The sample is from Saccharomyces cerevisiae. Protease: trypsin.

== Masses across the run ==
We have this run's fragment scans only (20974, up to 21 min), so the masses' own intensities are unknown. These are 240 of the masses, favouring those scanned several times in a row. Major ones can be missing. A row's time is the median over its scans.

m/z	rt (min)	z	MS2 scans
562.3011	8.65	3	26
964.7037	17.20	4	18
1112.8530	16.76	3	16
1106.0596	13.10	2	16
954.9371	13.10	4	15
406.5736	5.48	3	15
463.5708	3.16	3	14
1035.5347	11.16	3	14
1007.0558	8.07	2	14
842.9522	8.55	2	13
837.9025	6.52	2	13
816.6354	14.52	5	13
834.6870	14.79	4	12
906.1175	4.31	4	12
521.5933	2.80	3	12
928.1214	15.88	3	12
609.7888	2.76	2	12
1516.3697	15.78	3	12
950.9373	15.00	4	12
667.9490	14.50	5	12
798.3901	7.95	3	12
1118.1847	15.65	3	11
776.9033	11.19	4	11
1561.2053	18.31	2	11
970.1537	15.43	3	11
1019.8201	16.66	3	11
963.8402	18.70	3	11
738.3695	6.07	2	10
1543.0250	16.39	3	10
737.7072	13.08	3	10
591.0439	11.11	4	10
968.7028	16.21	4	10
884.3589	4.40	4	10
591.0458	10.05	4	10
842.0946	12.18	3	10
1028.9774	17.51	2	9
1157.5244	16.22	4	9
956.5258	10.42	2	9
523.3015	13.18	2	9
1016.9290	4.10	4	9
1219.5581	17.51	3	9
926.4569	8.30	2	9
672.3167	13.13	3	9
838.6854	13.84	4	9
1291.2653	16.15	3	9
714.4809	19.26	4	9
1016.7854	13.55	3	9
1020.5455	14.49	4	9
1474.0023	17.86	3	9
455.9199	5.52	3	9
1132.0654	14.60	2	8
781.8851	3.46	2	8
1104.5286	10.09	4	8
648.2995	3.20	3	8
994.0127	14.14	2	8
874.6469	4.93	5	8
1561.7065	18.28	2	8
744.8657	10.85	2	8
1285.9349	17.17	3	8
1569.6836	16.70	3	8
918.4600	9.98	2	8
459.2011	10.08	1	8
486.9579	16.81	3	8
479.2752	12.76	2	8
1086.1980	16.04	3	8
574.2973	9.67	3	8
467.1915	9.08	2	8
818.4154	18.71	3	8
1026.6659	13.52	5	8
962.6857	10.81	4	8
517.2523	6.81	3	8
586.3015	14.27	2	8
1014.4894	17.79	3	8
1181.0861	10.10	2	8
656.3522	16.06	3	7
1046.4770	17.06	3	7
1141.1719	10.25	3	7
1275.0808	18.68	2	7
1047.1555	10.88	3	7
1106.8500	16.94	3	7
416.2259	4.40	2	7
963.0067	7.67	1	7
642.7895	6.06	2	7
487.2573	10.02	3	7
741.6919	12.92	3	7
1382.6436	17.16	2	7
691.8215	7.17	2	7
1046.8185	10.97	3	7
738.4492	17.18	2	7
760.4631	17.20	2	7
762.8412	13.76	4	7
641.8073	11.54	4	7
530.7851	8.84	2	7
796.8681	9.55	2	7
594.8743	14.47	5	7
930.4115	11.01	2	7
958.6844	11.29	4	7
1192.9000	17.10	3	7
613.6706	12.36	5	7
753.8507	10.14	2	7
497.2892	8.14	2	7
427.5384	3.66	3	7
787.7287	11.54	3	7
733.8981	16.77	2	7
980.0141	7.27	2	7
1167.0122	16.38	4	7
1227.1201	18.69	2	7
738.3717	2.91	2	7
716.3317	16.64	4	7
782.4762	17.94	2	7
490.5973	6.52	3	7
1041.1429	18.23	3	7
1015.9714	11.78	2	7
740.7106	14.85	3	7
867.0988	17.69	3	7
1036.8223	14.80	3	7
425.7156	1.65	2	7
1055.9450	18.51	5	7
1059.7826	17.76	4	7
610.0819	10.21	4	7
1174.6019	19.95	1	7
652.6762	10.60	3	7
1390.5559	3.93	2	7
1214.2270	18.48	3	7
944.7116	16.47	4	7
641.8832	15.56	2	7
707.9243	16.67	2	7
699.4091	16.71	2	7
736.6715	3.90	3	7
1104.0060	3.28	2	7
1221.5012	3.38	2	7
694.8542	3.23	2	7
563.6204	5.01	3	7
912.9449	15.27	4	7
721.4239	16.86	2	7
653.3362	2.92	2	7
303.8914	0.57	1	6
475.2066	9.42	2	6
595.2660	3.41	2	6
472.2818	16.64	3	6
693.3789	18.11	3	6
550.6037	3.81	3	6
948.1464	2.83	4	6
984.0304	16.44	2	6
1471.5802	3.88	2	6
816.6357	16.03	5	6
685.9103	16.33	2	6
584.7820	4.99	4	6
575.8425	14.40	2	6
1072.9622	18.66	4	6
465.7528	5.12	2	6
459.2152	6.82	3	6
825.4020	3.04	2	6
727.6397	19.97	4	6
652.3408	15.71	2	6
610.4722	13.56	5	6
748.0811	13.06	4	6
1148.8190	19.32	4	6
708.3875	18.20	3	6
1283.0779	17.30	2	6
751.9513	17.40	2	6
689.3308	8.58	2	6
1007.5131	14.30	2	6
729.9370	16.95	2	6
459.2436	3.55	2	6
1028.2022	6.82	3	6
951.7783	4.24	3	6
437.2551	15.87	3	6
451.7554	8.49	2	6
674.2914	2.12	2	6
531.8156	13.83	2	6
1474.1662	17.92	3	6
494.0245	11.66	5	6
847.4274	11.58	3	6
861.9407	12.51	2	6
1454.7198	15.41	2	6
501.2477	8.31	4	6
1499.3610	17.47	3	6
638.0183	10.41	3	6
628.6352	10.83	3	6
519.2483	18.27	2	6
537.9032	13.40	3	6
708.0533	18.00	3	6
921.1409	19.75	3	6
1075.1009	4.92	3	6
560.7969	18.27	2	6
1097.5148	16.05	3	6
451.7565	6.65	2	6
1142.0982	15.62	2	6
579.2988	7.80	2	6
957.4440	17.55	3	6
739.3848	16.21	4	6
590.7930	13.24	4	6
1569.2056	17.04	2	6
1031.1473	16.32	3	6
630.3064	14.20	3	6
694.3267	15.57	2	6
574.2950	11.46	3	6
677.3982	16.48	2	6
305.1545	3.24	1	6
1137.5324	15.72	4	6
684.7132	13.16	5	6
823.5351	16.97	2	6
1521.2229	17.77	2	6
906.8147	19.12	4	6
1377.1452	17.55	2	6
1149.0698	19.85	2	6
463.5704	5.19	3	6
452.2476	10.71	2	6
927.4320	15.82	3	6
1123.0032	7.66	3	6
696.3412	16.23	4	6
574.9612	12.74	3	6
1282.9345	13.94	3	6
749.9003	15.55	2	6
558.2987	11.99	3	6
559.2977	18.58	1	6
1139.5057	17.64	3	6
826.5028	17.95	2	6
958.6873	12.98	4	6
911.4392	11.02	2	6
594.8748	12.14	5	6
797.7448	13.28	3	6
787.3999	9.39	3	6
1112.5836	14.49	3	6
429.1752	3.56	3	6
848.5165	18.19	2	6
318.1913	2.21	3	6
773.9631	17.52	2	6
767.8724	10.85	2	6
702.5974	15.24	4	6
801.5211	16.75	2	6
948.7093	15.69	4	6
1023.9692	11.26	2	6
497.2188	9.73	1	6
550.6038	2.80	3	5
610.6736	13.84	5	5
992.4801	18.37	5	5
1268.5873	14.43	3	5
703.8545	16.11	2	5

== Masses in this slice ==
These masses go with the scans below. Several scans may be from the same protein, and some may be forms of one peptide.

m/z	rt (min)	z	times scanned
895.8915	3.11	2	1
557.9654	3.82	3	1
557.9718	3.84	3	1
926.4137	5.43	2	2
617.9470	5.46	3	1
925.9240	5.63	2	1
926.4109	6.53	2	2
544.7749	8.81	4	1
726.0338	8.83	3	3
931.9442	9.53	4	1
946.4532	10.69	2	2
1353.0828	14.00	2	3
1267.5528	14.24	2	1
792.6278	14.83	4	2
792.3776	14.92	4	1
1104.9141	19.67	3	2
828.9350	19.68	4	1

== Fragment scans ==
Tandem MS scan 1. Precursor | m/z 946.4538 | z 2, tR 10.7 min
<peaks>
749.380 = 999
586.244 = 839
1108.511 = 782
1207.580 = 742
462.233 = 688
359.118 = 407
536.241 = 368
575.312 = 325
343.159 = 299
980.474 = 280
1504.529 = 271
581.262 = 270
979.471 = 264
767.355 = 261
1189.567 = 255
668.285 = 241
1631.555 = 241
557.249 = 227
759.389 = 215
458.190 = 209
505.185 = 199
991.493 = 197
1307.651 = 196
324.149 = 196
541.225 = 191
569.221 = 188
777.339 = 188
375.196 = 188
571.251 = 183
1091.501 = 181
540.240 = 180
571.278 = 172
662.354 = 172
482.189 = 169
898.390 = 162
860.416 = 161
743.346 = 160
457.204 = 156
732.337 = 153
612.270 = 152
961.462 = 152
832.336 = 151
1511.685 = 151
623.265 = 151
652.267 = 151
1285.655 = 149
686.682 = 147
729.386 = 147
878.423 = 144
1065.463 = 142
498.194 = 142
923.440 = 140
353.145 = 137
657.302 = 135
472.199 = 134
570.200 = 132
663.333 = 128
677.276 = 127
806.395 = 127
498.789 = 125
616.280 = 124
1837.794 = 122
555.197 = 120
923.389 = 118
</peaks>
Best match: NLDNEVVETESSISNNK (confident)
Identified fragments: 343.159 b3 | 359.118 internal DNE | 375.196 y3 | 457.204 b4 | 458.190 internal DNEV | 462.233 y4 | 569.221 b5-NH3 | 575.312 y5 | 586.244 b5 | 662.354 y6 | 668.285 b6-NH3 | 749.380 y7 | 767.355 b7-NH3 | 860.416 y8-H2O | 878.423 y8 | 961.462 y9-H2O | 979.471 y9 | 980.474 y9 13C | 1091.501 y10-NH3 | 1108.511 y10 | 1189.567 y11-H2O | 1207.580 y11

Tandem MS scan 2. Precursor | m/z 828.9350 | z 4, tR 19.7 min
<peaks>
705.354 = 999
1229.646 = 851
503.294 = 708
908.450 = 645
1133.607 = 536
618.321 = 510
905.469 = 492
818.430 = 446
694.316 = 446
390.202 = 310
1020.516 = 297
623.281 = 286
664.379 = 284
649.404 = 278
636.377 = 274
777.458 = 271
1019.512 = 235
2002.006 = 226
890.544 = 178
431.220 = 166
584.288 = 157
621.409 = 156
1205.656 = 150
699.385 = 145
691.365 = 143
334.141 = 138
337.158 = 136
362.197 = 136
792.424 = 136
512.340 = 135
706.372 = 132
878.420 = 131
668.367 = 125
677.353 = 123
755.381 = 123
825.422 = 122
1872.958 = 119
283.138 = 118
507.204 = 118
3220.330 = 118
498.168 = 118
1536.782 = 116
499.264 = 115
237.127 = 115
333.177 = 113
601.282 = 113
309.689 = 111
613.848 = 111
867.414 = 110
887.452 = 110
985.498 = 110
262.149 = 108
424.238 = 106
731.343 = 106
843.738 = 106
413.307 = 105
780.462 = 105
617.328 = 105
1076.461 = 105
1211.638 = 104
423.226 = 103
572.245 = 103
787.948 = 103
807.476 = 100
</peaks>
Best match: LITIAHQIEDAFDSVSNKTPINSISDLQSR (fairly confident)
Identified fragments: 262.149 y2 | 334.141 internal DAF | 503.294 y4 | 512.340 b5 | 618.321 y5 | 621.409 a6 | 649.404 b6 | 705.354 y6 | 777.458 b7 | 818.430 y7 | 887.452 y8-H2O | 890.544 b8 | 905.469 y8 | 1019.512 y9 | 1020.516 y9 13C | 1205.656 b11 | 1211.638 y11-H2O | 1229.646 y11 | 1536.782 b14-H2O

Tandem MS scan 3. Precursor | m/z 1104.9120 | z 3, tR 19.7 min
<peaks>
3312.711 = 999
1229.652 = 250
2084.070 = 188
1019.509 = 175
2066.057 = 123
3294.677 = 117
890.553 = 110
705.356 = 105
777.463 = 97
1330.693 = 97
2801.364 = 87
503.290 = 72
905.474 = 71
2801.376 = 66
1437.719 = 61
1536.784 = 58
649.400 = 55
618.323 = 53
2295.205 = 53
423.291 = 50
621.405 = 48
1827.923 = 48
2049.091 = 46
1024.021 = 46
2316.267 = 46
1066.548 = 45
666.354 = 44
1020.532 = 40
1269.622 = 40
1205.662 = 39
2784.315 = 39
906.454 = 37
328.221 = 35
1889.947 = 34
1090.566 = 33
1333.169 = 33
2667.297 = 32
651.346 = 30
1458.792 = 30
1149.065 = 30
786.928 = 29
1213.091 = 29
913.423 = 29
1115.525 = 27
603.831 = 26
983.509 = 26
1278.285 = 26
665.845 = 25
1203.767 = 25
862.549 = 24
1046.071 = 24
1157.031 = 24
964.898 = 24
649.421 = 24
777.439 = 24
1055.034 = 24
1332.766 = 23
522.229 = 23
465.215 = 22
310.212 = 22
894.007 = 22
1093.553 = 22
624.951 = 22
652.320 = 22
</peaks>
The same neutral mass as scan 2, at another charge and at about the same time. Recurring here: scan 2's b8, b11, y4, y5, y6, y8, y9 and y11.
Best match: LITIAHQIEDAFDSVSNKTPINSISDLQSR (confident)
Identified fragments: 310.212 b3-H2O | 328.221 b3 | 423.291 b4-H2O | 503.290 y4 | 618.323 y5 | 621.405 a6 | 649.400 b6 | 665.845 y12²⁺ | 705.356 y6 | 777.463 b7 | 786.928 y14²⁺ | 862.549 a8 | 890.553 b8 | 905.474 y8 | 983.509 b18-NH3²⁺ | 1019.509 y9 | 1205.662 b11 | 1229.652 y11 | 1330.693 y12 | 1458.792 y13 | 1536.784 b14-H2O | 1827.923 y17-H2O | 2066.057 b19-H2O | 2084.070 b19 | 2784.315 y25-NH3 | 2801.376 y25 | 3312.711 precursor

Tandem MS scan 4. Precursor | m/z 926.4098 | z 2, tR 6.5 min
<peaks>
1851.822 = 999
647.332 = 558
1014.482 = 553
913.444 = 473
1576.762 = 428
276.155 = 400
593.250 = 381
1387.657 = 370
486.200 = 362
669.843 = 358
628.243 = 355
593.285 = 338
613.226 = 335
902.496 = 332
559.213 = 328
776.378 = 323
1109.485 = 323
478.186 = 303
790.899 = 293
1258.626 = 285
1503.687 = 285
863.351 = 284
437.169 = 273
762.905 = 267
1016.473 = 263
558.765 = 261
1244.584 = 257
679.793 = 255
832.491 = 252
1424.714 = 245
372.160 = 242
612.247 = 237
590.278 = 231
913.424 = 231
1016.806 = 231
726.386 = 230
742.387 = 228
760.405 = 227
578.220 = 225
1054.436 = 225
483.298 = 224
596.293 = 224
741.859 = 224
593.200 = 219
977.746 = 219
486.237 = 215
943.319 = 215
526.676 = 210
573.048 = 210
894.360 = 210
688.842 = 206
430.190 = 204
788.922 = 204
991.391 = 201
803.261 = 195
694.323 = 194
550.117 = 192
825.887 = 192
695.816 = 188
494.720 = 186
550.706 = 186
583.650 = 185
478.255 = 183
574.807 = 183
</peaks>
Best match: NSFTC(cam)Q(deam)VTHEGNTVEK (leaning); N(deam)SFTC(cam)QVTHEGNTVEK (doubtful)
Identified fragments for the first candidate: 276.155 y2 | 593.200 b5-NH3 | 647.332 y6 | 776.378 y7 | 825.887 y14²⁺ | 913.444 y8 | 1014.482 y9 | 1503.687 y13 | 1851.822 precursor

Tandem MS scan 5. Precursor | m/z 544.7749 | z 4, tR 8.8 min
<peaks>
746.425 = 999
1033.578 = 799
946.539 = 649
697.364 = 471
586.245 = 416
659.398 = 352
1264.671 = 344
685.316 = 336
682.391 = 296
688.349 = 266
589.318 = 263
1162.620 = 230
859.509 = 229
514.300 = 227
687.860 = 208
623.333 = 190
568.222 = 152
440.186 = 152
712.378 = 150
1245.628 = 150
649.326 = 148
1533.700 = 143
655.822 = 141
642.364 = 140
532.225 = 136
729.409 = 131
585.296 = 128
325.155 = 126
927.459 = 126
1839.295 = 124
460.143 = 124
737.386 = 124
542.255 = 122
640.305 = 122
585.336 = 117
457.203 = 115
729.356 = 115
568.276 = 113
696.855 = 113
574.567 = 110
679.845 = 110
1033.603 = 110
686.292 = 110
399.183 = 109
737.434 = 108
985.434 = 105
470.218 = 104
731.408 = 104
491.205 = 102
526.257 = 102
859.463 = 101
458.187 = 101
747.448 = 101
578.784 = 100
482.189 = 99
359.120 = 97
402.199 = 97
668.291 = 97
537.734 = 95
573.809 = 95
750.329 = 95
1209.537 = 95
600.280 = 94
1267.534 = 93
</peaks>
Against scan 1, the neutral mass is about 284.18 Da heavier. Shared peaks include that scan's b4 and b5. Moved by the same mass: scan 1's y4 to 746.425 (y6 here), y5 to 859.509 (y7 here), y6 to 946.539 (y8 here), y7 to 1033.578 (y9 here), y8 to 1162.620 (y10 here).
Best match: NLDNEVVETESSISNNKKR (confident)
Identified fragments: 359.120 internal DNE | 402.199 internal SISN | 457.203 b4 | 458.187 internal DNEV | 586.245 b5 | 623.333 y11-H2O²⁺ | 642.364 y5-NH3 | 659.398 y5 | 668.291 b6-NH3 | 685.316 b6 | 688.349 y12-NH3²⁺ | 696.855 y12²⁺ | 737.386 y13-H2O²⁺ | 746.425 y6 | 859.509 y7 | 946.539 y8 | 1033.578 y9 | 1162.620 y10

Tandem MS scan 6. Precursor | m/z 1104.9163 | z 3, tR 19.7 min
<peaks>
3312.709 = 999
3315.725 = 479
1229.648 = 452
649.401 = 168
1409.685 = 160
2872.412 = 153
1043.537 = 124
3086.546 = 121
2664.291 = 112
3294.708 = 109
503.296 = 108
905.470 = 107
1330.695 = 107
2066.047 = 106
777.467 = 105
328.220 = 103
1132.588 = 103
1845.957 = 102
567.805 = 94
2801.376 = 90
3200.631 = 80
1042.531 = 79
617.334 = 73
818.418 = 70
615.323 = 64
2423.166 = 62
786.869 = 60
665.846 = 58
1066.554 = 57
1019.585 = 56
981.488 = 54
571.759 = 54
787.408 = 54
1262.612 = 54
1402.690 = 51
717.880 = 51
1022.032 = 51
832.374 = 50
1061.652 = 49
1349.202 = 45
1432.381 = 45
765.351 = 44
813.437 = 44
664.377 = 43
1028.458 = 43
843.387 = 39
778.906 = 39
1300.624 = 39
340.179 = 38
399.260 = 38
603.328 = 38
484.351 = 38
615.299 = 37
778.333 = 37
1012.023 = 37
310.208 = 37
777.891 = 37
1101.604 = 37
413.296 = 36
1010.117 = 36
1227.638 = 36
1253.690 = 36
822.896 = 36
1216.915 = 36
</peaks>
The same precursor as scan 3 and at about the same time. Shared peaks include that scan's b6, b7, y4, y8, y11, y12, y12²⁺ and y25.
Best match: LITIAHQIEDAFDSVSNKTPINSISDLQSR (confident)
Identified fragments: 310.208 b3-H2O | 328.220 b3 | 399.260 internal ITIA | 503.296 y4 | 567.805 b10²⁺ | 603.328 b11²⁺ | 615.323 y11²⁺ | 649.401 b6 | 665.846 y12²⁺ | 777.467 b7 | 777.891 b14²⁺ | 818.418 b15-H2O²⁺ | 905.470 y8 | 1019.585 b9 | 1042.531 b19²⁺ | 1132.588 y10 | 1229.648 y11 | 1330.695 y12 | 1845.957 y17 | 2066.047 b19-H2O | 2423.166 y22 | 2664.291 y24 | 2801.376 y25 | 2872.412 y26 | 3086.546 y28 | 3312.709 precursor

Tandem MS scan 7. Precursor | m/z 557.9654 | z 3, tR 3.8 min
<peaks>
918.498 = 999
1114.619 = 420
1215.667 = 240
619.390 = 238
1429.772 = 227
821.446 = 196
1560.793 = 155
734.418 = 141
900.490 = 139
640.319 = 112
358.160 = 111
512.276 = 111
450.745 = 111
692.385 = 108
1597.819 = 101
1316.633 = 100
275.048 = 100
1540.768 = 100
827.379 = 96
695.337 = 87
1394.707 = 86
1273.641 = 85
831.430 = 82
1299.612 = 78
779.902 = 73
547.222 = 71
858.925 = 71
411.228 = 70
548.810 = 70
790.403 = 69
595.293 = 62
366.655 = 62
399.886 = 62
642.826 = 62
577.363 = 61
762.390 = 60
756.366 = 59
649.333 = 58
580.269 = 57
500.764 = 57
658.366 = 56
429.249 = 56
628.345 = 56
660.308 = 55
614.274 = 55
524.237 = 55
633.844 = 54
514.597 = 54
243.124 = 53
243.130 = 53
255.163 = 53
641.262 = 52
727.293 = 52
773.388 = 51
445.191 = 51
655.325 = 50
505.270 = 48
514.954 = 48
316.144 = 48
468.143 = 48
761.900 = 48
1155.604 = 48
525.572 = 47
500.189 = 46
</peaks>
Best match: IEDVTPVPSDSTRKK (confident)
Identified fragments: 243.130 b2 | 358.160 b3 | 411.228 y7²⁺ | 445.191 internal EDVT | 450.745 y8-H2O²⁺ | 548.810 y10-H2O²⁺ | 619.390 y5 | 655.325 b6 | 734.418 y6 | 779.902 y14²⁺ | 821.446 y7 | 900.490 y8-H2O | 918.498 y8 | 1114.619 y10 | 1215.667 y11 | 1429.772 y13 | 1540.768 y14-H2O

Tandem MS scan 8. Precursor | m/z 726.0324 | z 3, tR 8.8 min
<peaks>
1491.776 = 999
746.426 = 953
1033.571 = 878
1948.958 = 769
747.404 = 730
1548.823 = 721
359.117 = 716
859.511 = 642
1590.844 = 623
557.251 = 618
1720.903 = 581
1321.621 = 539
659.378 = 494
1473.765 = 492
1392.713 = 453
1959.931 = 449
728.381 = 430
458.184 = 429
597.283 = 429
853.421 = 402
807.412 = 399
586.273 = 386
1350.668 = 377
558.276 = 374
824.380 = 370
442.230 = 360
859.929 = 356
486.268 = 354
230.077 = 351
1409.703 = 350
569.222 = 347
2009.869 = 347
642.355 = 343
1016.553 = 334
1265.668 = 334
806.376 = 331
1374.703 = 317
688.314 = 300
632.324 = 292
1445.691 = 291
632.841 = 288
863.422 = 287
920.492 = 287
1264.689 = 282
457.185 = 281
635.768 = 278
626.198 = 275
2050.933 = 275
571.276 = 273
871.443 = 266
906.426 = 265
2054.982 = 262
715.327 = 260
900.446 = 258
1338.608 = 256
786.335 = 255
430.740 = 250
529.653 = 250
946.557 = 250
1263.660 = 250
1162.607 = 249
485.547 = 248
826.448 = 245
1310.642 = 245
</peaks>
The same neutral mass as scan 5, in a different charge state and at about the same time. Recurring here: that scan's y6, y7, y8, y9 and y10.
Best match: NLDNEVVETESSISNNKKR (confident)
Identified fragments: 359.117 internal DNE | 442.230 internal NEVV | 569.222 b5-NH3 | 632.324 y11²⁺ | 642.355 y5-NH3 | 746.426 y6 | 859.511 y7 | 946.557 y8 | 1016.553 y9-NH3 | 1033.571 y9 | 1162.607 y10 | 1263.660 y11 | 1374.703 y12-H2O | 1392.713 y12 | 1473.765 y13-H2O | 1491.776 y13 | 1590.844 y14 | 1948.958 y17

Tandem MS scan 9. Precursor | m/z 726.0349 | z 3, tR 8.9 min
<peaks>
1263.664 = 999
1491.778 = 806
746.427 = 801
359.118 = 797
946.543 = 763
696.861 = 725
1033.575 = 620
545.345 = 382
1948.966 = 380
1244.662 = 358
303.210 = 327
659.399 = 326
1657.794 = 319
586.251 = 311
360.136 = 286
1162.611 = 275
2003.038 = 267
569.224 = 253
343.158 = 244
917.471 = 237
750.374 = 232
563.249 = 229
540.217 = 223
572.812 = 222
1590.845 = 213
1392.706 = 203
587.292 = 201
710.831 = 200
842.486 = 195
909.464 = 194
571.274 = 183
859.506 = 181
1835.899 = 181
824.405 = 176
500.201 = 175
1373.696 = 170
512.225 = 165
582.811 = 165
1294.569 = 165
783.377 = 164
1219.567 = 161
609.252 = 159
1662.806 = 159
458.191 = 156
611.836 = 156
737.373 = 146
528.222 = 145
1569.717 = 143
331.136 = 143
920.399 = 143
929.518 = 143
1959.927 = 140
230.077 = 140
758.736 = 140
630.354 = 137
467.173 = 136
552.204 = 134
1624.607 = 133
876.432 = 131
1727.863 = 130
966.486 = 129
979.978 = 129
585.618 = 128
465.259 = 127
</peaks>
The same precursor as scan 8 and at about the same time. Shared peaks include scan 8's y8, y9, y10, y11, y12, y13, y14 and y17.
Best match: NLDNEVVETESSISNNKKR (confident)
Identified fragments: 230.077 internal DN | 303.210 y2 | 343.158 b3 | 359.118 internal DNE | 458.191 internal DNEV | 465.259 y8-NH3²⁺ | 545.345 y4 | 569.224 b5-NH3 | 572.812 y10-H2O²⁺ | 586.251 b5 | 659.399 y5 | 696.861 y12²⁺ | 737.373 y13-H2O²⁺ | 746.427 y6 | 842.486 y7-NH3 | 859.506 y7 | 917.471 y16²⁺ | 929.518 y8-NH3 | 946.543 y8 | 966.486 y17-NH3²⁺ | 1033.575 y9 | 1162.611 y10 | 1263.664 y11 | 1392.706 y12 | 1491.778 y13 | 1590.845 y14 | 1948.966 y17

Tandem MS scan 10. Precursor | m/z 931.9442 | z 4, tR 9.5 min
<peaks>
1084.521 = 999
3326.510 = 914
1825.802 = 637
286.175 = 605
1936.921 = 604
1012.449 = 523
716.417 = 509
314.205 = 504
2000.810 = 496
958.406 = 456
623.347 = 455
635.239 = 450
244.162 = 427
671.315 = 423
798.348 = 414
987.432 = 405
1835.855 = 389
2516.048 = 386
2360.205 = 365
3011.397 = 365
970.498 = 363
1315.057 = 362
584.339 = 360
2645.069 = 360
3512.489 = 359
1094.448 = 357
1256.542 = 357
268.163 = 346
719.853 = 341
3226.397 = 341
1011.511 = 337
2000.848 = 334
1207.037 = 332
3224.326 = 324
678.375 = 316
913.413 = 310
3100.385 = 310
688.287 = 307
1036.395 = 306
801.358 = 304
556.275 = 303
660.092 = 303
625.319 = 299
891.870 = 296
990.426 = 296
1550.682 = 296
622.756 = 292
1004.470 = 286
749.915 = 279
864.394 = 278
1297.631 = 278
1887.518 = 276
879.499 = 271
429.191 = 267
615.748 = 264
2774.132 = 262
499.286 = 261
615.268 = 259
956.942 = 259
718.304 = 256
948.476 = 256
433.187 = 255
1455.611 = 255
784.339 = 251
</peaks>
Best match: LATIVQDEESKVDMNTNSSSHPEKQEDEEPIPK (tentative)
Identified fragments: 244.162 y2 | 268.163 b3-H2O | 286.175 b3 | 719.853 y12²⁺ | 1084.521 y9 | 3326.510 y29

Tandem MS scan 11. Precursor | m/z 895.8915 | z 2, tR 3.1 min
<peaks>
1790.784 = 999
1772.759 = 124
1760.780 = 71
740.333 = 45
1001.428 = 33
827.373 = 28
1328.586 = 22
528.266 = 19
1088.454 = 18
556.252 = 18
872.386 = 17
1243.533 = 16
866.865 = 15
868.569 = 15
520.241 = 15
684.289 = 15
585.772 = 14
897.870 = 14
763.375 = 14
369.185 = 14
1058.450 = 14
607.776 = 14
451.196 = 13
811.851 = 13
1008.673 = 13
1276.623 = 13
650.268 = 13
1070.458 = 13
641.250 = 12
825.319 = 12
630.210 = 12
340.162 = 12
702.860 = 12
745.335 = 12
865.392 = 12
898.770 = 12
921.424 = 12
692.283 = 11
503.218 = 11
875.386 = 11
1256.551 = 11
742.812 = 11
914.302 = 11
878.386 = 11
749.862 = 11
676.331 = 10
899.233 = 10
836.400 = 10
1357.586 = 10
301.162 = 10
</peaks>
Best match: GGGGGGGRFSSSSGYGGGSSR (fairly confident)
Identified fragments: 503.218 y6-NH3 | 520.241 y6 | 528.266 a8 | 556.252 b8 | 684.289 b17-H2O²⁺ | 740.333 y8 | 827.373 y9 | 1001.428 y11 | 1070.458 y12-H2O | 1088.454 y12 | 1328.586 b16 | 1790.784 precursor

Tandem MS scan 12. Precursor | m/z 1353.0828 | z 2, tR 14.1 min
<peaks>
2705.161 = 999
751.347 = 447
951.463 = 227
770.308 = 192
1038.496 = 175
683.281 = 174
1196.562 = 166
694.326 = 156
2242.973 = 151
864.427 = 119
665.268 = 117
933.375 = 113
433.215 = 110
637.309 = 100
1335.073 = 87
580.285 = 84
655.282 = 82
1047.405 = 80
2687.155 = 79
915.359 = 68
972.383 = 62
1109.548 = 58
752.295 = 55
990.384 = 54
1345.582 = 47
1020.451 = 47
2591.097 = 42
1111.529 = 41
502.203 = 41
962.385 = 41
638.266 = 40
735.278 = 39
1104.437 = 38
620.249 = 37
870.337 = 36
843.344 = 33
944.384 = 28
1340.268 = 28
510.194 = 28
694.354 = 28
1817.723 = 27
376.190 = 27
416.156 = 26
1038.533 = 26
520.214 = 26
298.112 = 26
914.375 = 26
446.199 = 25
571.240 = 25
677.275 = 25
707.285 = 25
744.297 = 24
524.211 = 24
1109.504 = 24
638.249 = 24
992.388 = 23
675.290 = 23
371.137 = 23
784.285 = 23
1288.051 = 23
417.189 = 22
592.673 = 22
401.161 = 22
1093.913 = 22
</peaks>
Best match: GGGGSFGYSYGGGSGGGFSASSLGGGFGGGSR (confident)
Identified fragments: 298.112 b5-H2O | 376.190 y4 | 433.215 y5 | 502.203 b7-H2O | 520.214 b7 | 580.285 y6 | 637.309 y7 | 655.282 a8 | 665.268 b8-H2O | 683.281 b8 | 694.326 y8 | 751.347 y9 | 752.295 b9-H2O | 770.308 b9 | 864.427 y10 | 915.359 b10-H2O | 933.375 b10 | 951.463 y11 | 972.383 b11-H2O | 990.384 b11 | 1038.496 y12 | 1047.405 b12 | 1104.437 b13 | 1196.562 y14 | 2242.973 y26 | 2591.097 y30 | 2705.161 precursor

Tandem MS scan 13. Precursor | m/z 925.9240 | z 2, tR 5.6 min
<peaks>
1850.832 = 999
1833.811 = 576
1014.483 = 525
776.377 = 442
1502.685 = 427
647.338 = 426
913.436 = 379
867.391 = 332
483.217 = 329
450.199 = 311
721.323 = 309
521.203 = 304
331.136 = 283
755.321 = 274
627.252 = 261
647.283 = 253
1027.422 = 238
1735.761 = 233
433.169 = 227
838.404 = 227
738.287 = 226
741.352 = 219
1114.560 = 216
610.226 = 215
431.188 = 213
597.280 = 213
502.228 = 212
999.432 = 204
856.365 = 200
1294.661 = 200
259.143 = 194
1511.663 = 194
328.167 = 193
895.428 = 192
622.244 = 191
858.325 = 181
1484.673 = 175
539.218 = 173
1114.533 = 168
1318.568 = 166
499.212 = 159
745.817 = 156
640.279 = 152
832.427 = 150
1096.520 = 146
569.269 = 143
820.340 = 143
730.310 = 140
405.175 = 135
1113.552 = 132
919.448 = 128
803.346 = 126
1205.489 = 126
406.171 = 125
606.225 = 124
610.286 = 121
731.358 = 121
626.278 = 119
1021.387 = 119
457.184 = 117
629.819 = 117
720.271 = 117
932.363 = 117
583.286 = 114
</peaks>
Best match: NSFTC(cam)QVTHEGNTVEK (confident)
Identified fragments: 331.136 b3-H2O | 433.169 b4-NH3 | 450.199 b4 | 610.226 b5 | 647.338 y6 | 720.271 b6-H2O | 738.287 b6 | 776.377 y7 | 895.428 y8-H2O | 913.436 y8 | 1014.483 y9 | 1096.520 y10-NH3 | 1113.552 y10 | 1484.673 y13-H2O | 1502.685 y13 | 1850.832 precursor

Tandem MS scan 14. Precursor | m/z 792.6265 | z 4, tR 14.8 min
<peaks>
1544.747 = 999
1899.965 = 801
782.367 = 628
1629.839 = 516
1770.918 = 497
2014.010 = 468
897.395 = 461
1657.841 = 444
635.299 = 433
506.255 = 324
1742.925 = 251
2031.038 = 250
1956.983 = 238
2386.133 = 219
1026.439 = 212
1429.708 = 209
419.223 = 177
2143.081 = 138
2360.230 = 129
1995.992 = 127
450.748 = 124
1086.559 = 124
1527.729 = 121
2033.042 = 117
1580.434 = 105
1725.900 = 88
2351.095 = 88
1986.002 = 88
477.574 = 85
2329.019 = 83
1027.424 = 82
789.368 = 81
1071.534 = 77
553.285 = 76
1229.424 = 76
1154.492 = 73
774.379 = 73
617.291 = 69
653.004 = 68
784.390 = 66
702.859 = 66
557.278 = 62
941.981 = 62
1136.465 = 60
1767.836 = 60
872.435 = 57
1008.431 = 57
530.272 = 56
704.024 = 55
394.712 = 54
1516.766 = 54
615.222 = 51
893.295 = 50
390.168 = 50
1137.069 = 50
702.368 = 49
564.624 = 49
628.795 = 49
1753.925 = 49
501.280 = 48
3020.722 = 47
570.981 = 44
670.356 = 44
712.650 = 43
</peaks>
Best match: MRLEKEIETYHNLLEGGQEDFESSGAGK (confident)
Identified fragments: 419.223 y5 | 450.748 b7²⁺ | 477.574 b11³⁺ | 506.255 y6 | 530.272 b4 | 553.285 b13³⁺ | 557.278 b9-NH3²⁺ | 617.291 y7-H2O | 635.299 y7 | 653.004 b16³⁺ | 782.367 y8 | 897.395 y9 | 941.981 b15-NH3²⁺ | 1008.431 y10-H2O | 1026.439 y10 | 1071.534 b18²⁺ | 1154.492 y11 | 1516.766 a12 | 1527.729 b12-NH3 | 1544.747 b12 | 1629.839 a13 | 1657.841 b13 | 1742.925 a14 | 1770.918 b14 | 1899.965 b15 | 1956.983 b16 | 1986.002 a17 | 1995.992 b17-H2O | 2014.010 b17 | 2386.133 b20

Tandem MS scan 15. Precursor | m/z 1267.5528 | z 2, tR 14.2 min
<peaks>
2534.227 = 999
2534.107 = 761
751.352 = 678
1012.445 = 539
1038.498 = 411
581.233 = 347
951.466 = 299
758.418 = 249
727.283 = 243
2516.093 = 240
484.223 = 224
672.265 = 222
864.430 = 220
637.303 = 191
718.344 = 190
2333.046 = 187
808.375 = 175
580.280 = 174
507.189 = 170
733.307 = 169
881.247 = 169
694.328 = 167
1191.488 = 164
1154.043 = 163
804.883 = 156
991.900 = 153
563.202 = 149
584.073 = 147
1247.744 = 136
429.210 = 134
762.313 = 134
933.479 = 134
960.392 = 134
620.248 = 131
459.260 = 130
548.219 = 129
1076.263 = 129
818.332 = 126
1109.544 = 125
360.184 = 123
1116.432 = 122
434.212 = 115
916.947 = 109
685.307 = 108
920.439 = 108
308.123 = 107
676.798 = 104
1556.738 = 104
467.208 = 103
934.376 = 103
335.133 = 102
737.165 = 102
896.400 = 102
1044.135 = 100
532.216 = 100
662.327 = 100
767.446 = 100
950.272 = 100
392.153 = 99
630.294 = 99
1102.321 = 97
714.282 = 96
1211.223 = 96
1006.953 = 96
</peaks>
Compared with scan 12, this peptide measures about 171.06 Da lighter. The peaks in common include that scan's y6, y7, y8, y9, y10, y11 and y12. Moved by the same mass: that scan's b10 to 762.313 (b7 here).
Best match: GSFGYSYGGGSGGGFSASSLGGGFGGGSR (fairly confident)
Identified fragments: 308.123 internal GYS | 335.133 internal YGGG | 580.280 y6 | 581.233 b6-H2O | 637.303 y7 | 694.328 y8 | 751.352 y9 | 762.313 b7 | 864.430 y10 | 951.466 y11 | 1038.498 y12 | 1109.544 y13 | 1116.432 b13-H2O | 1191.488 b14 | 2534.107 precursor

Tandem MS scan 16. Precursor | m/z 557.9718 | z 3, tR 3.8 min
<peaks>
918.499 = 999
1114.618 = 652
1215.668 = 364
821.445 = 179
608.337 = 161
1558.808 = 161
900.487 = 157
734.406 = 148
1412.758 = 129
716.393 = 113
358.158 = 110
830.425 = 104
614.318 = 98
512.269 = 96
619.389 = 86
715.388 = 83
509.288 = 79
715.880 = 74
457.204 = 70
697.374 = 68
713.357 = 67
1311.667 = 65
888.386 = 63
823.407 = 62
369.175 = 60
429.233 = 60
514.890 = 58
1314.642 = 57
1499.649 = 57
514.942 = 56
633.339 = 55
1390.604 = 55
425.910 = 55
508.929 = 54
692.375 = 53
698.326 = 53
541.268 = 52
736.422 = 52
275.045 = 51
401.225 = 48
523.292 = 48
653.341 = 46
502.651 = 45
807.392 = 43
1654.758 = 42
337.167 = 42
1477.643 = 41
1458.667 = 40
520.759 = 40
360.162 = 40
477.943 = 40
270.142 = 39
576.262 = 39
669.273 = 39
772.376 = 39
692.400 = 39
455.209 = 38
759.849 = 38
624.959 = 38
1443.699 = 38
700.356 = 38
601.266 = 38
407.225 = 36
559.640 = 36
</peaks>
Same precursor as scan 7 and at about the same time. The peaks in common include scan 7's b3, y5, y7, y8, y10 and y11.
Best match: IEDVTPVPSDSTRKK (confident)
Identified fragments: 358.158 b3 | 509.288 y9²⁺ | 608.337 y11²⁺ | 619.389 y5 | 715.388 y13²⁺ | 821.445 y7 | 900.487 y8-H2O | 918.499 y8 | 1114.618 y10 | 1215.668 y11 | 1558.808 y14

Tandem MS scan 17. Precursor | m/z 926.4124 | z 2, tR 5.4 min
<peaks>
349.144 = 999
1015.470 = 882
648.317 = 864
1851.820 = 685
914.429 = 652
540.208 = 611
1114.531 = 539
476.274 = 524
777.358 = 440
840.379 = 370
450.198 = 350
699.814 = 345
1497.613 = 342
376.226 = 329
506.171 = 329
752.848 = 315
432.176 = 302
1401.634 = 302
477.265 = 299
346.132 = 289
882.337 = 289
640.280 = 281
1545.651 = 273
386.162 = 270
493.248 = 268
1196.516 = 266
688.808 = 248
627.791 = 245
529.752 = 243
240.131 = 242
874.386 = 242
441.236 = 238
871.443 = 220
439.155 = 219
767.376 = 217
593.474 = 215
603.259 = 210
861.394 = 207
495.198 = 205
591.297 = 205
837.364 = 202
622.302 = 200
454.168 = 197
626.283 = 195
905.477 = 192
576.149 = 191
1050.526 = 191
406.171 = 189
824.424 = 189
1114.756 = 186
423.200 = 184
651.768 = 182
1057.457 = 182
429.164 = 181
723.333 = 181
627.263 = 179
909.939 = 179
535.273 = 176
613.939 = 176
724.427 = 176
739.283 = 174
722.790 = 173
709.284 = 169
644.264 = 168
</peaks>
Relative to scan 13, the neutral mass is about 0.98 Da heavier. Recurring here: that scan's b4. Moved by the same mass: scan 13's y6 to 648.317, y7 to 777.358, y8 to 914.429, y9 to 1015.470, y10 to 1114.531.
Best match: NSFTC(cam)QVTHEGN(deam)TVEK (confident)
Identified fragments: 349.144 b3 | 439.155 internal HEGN(deam) | 450.198 b4 | 476.274 y4 | 591.297 y5 | 648.317 y6 | 777.358 y7 | 837.364 b7 | 914.429 y8 | 1015.470 y9 | 1057.457 b9-H2O | 1114.531 y10 | 1851.820 precursor

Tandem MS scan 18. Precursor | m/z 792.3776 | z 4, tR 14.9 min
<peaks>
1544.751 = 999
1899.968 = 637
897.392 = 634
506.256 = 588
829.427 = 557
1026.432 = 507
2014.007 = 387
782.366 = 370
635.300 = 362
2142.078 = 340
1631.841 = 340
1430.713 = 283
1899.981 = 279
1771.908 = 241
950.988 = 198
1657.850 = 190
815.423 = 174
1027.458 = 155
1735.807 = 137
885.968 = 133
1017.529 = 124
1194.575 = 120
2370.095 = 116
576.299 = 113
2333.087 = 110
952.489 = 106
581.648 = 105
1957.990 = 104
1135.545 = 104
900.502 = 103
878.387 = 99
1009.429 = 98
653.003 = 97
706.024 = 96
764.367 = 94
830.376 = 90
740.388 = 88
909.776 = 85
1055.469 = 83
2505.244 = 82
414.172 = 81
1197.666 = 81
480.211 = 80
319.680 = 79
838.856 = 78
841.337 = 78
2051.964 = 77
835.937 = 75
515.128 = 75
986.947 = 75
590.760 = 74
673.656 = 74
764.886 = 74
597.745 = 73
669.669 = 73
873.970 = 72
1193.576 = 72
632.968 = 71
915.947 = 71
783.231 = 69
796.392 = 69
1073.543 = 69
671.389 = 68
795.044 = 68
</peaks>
Best match: M(ox)RLEKEIETYHN(-nh3)LLEGGQEDFESSGAGK (doubtful); M(ox)RLEKEIETYHNLLEGGQ(-nh3)EDFESSGAGK (doubtful)
Identified fragments for the first candidate: 506.256 y6 | 597.745 y12-NH3²⁺ | 635.300 y7 | 782.366 y8 | 897.392 y9 | 1026.432 y10 | 1135.545 b19²⁺

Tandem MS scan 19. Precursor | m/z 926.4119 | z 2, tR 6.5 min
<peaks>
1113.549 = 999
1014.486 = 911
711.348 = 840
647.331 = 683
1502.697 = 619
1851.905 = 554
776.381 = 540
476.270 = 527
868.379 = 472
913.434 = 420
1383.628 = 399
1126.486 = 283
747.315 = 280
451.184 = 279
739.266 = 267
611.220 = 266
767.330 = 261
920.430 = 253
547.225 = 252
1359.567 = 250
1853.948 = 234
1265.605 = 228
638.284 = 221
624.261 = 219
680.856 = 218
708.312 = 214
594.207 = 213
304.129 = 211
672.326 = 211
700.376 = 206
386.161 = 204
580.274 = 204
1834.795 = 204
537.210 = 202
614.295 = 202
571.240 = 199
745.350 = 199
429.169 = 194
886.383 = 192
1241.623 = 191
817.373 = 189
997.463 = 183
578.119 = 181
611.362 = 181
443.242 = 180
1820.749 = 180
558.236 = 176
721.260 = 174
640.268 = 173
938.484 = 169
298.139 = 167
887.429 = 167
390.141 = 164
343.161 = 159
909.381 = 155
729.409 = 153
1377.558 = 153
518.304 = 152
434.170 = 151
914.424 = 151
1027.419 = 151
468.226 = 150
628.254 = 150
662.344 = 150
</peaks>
Relative to scan 13, this peptide measures about 0.98 Da heavier. Recurring here: that scan's y6, y7, y8, y9, y10 and y13. Moved by the same mass: that scan's b4 to 451.184, b6 to 739.266.
Best match: N(deam)SFTC(cam)QVTHEGNTVEK (fairly confident)
Identified fragments: 390.141 internal TC(cam)Q | 451.184 b4 | 476.270 y4 | 537.210 internal FTC(cam)Q | 611.220 b5 | 647.331 y6 | 721.260 b6-H2O | 739.266 b6 | 776.381 y7 | 913.434 y8 | 997.463 y9-NH3 | 1014.486 y9 | 1113.549 y10 | 1241.623 y11 | 1383.628 y12-H2O | 1502.697 y13

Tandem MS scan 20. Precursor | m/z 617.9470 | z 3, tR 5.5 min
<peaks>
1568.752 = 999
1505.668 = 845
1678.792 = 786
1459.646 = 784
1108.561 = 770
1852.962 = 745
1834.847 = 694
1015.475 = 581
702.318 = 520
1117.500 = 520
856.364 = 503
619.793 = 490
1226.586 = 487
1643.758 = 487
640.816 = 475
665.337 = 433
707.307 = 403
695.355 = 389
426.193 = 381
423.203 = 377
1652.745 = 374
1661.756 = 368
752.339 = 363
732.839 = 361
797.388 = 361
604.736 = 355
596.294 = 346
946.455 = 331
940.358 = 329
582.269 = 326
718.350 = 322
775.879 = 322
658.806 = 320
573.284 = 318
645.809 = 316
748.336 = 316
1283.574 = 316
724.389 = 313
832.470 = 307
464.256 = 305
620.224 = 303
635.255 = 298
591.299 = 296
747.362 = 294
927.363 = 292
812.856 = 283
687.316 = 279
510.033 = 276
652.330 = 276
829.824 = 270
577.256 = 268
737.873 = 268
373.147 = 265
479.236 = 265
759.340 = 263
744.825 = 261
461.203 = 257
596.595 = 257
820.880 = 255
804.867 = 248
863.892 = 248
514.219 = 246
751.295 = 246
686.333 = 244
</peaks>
Best match: NSFTC(cam)QVTHEGN(deam)TVEK (tentative)
Identified fragments: 573.284 y5-H2O | 591.299 y5 | 752.339 y13²⁺ | 759.340 y7-H2O | 1015.475 y9

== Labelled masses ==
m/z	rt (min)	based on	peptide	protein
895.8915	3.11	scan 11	GGGGGGGRFSSSSGYGGGSSR	KRT9 of Homo sapiens (or a close relative), a contaminant
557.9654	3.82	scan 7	IEDVTPVPSDSTRKK	RPS14A (or a close relative)
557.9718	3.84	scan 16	IEDVTPVPSDSTRKK	RPS14A (or a close relative)
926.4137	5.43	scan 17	NSFTC(cam)QVTHEGN(deam)TVEK	-
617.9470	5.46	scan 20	NSFTC(cam)QVTHEGN(deam)TVEK (only a guess)	-
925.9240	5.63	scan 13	NSFTC(cam)QVTHEGNTVEK	-
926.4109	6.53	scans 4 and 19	N(deam)SFTC(cam)QVTHEGNTVEK	-
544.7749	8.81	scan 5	NLDNEVVETESSISNNKKR	SWI4
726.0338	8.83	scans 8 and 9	NLDNEVVETESSISNNKKR	SWI4
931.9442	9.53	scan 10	LATIVQDEESKVDMNTNSSSHPEKQEDEEPIPK (uncertain)	SWI4, if the peptide is right
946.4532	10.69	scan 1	NLDNEVVETESSISNNK	SWI4
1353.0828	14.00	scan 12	GGGGSFGYSYGGGSGGGFSASSLGGGFGGGSR	KRT9 of Homo sapiens (or a close relative), a contaminant
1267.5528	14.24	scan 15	GSFGYSYGGGSGGGFSASSLGGGFGGGSR	KRT9 of Homo sapiens (or a close relative), a contaminant
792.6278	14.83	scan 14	MRLEKEIETYHNLLEGGQEDFESSGAGK	KRT9 of Homo sapiens (or a close relative), a contaminant
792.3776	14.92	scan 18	M(ox)RLEKEIETYHN(-nh3)LLEGGQEDFESSGAGK (only a guess)	KRT9 of Homo sapiens (or a close relative), a contaminant, if the peptide is right
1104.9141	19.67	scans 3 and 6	LITIAHQIEDAFDSVSNKTPINSISDLQSR	SWI4
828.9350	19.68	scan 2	LITIAHQIEDAFDSVSNKTPINSISDLQSR	SWI4

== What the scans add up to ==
- Scans 1, 2, 3, 5, 6, 8 and 9: 3 peptides of Regulatory protein SWI4 (SWI4, P25302). These scans cover residues 893-941 of its 1093 residues. Scan 10 may belong here too.
- Scans 11, 12, 14 and 15: 4 peptides of Keratin, type I cytoskeletal 9 (KRT9, P35527, Homo sapiens), a common contaminant. These scans cover residues 39-59, 64-95 and 445-472 of its 623 residues. Scan 18 may belong here too.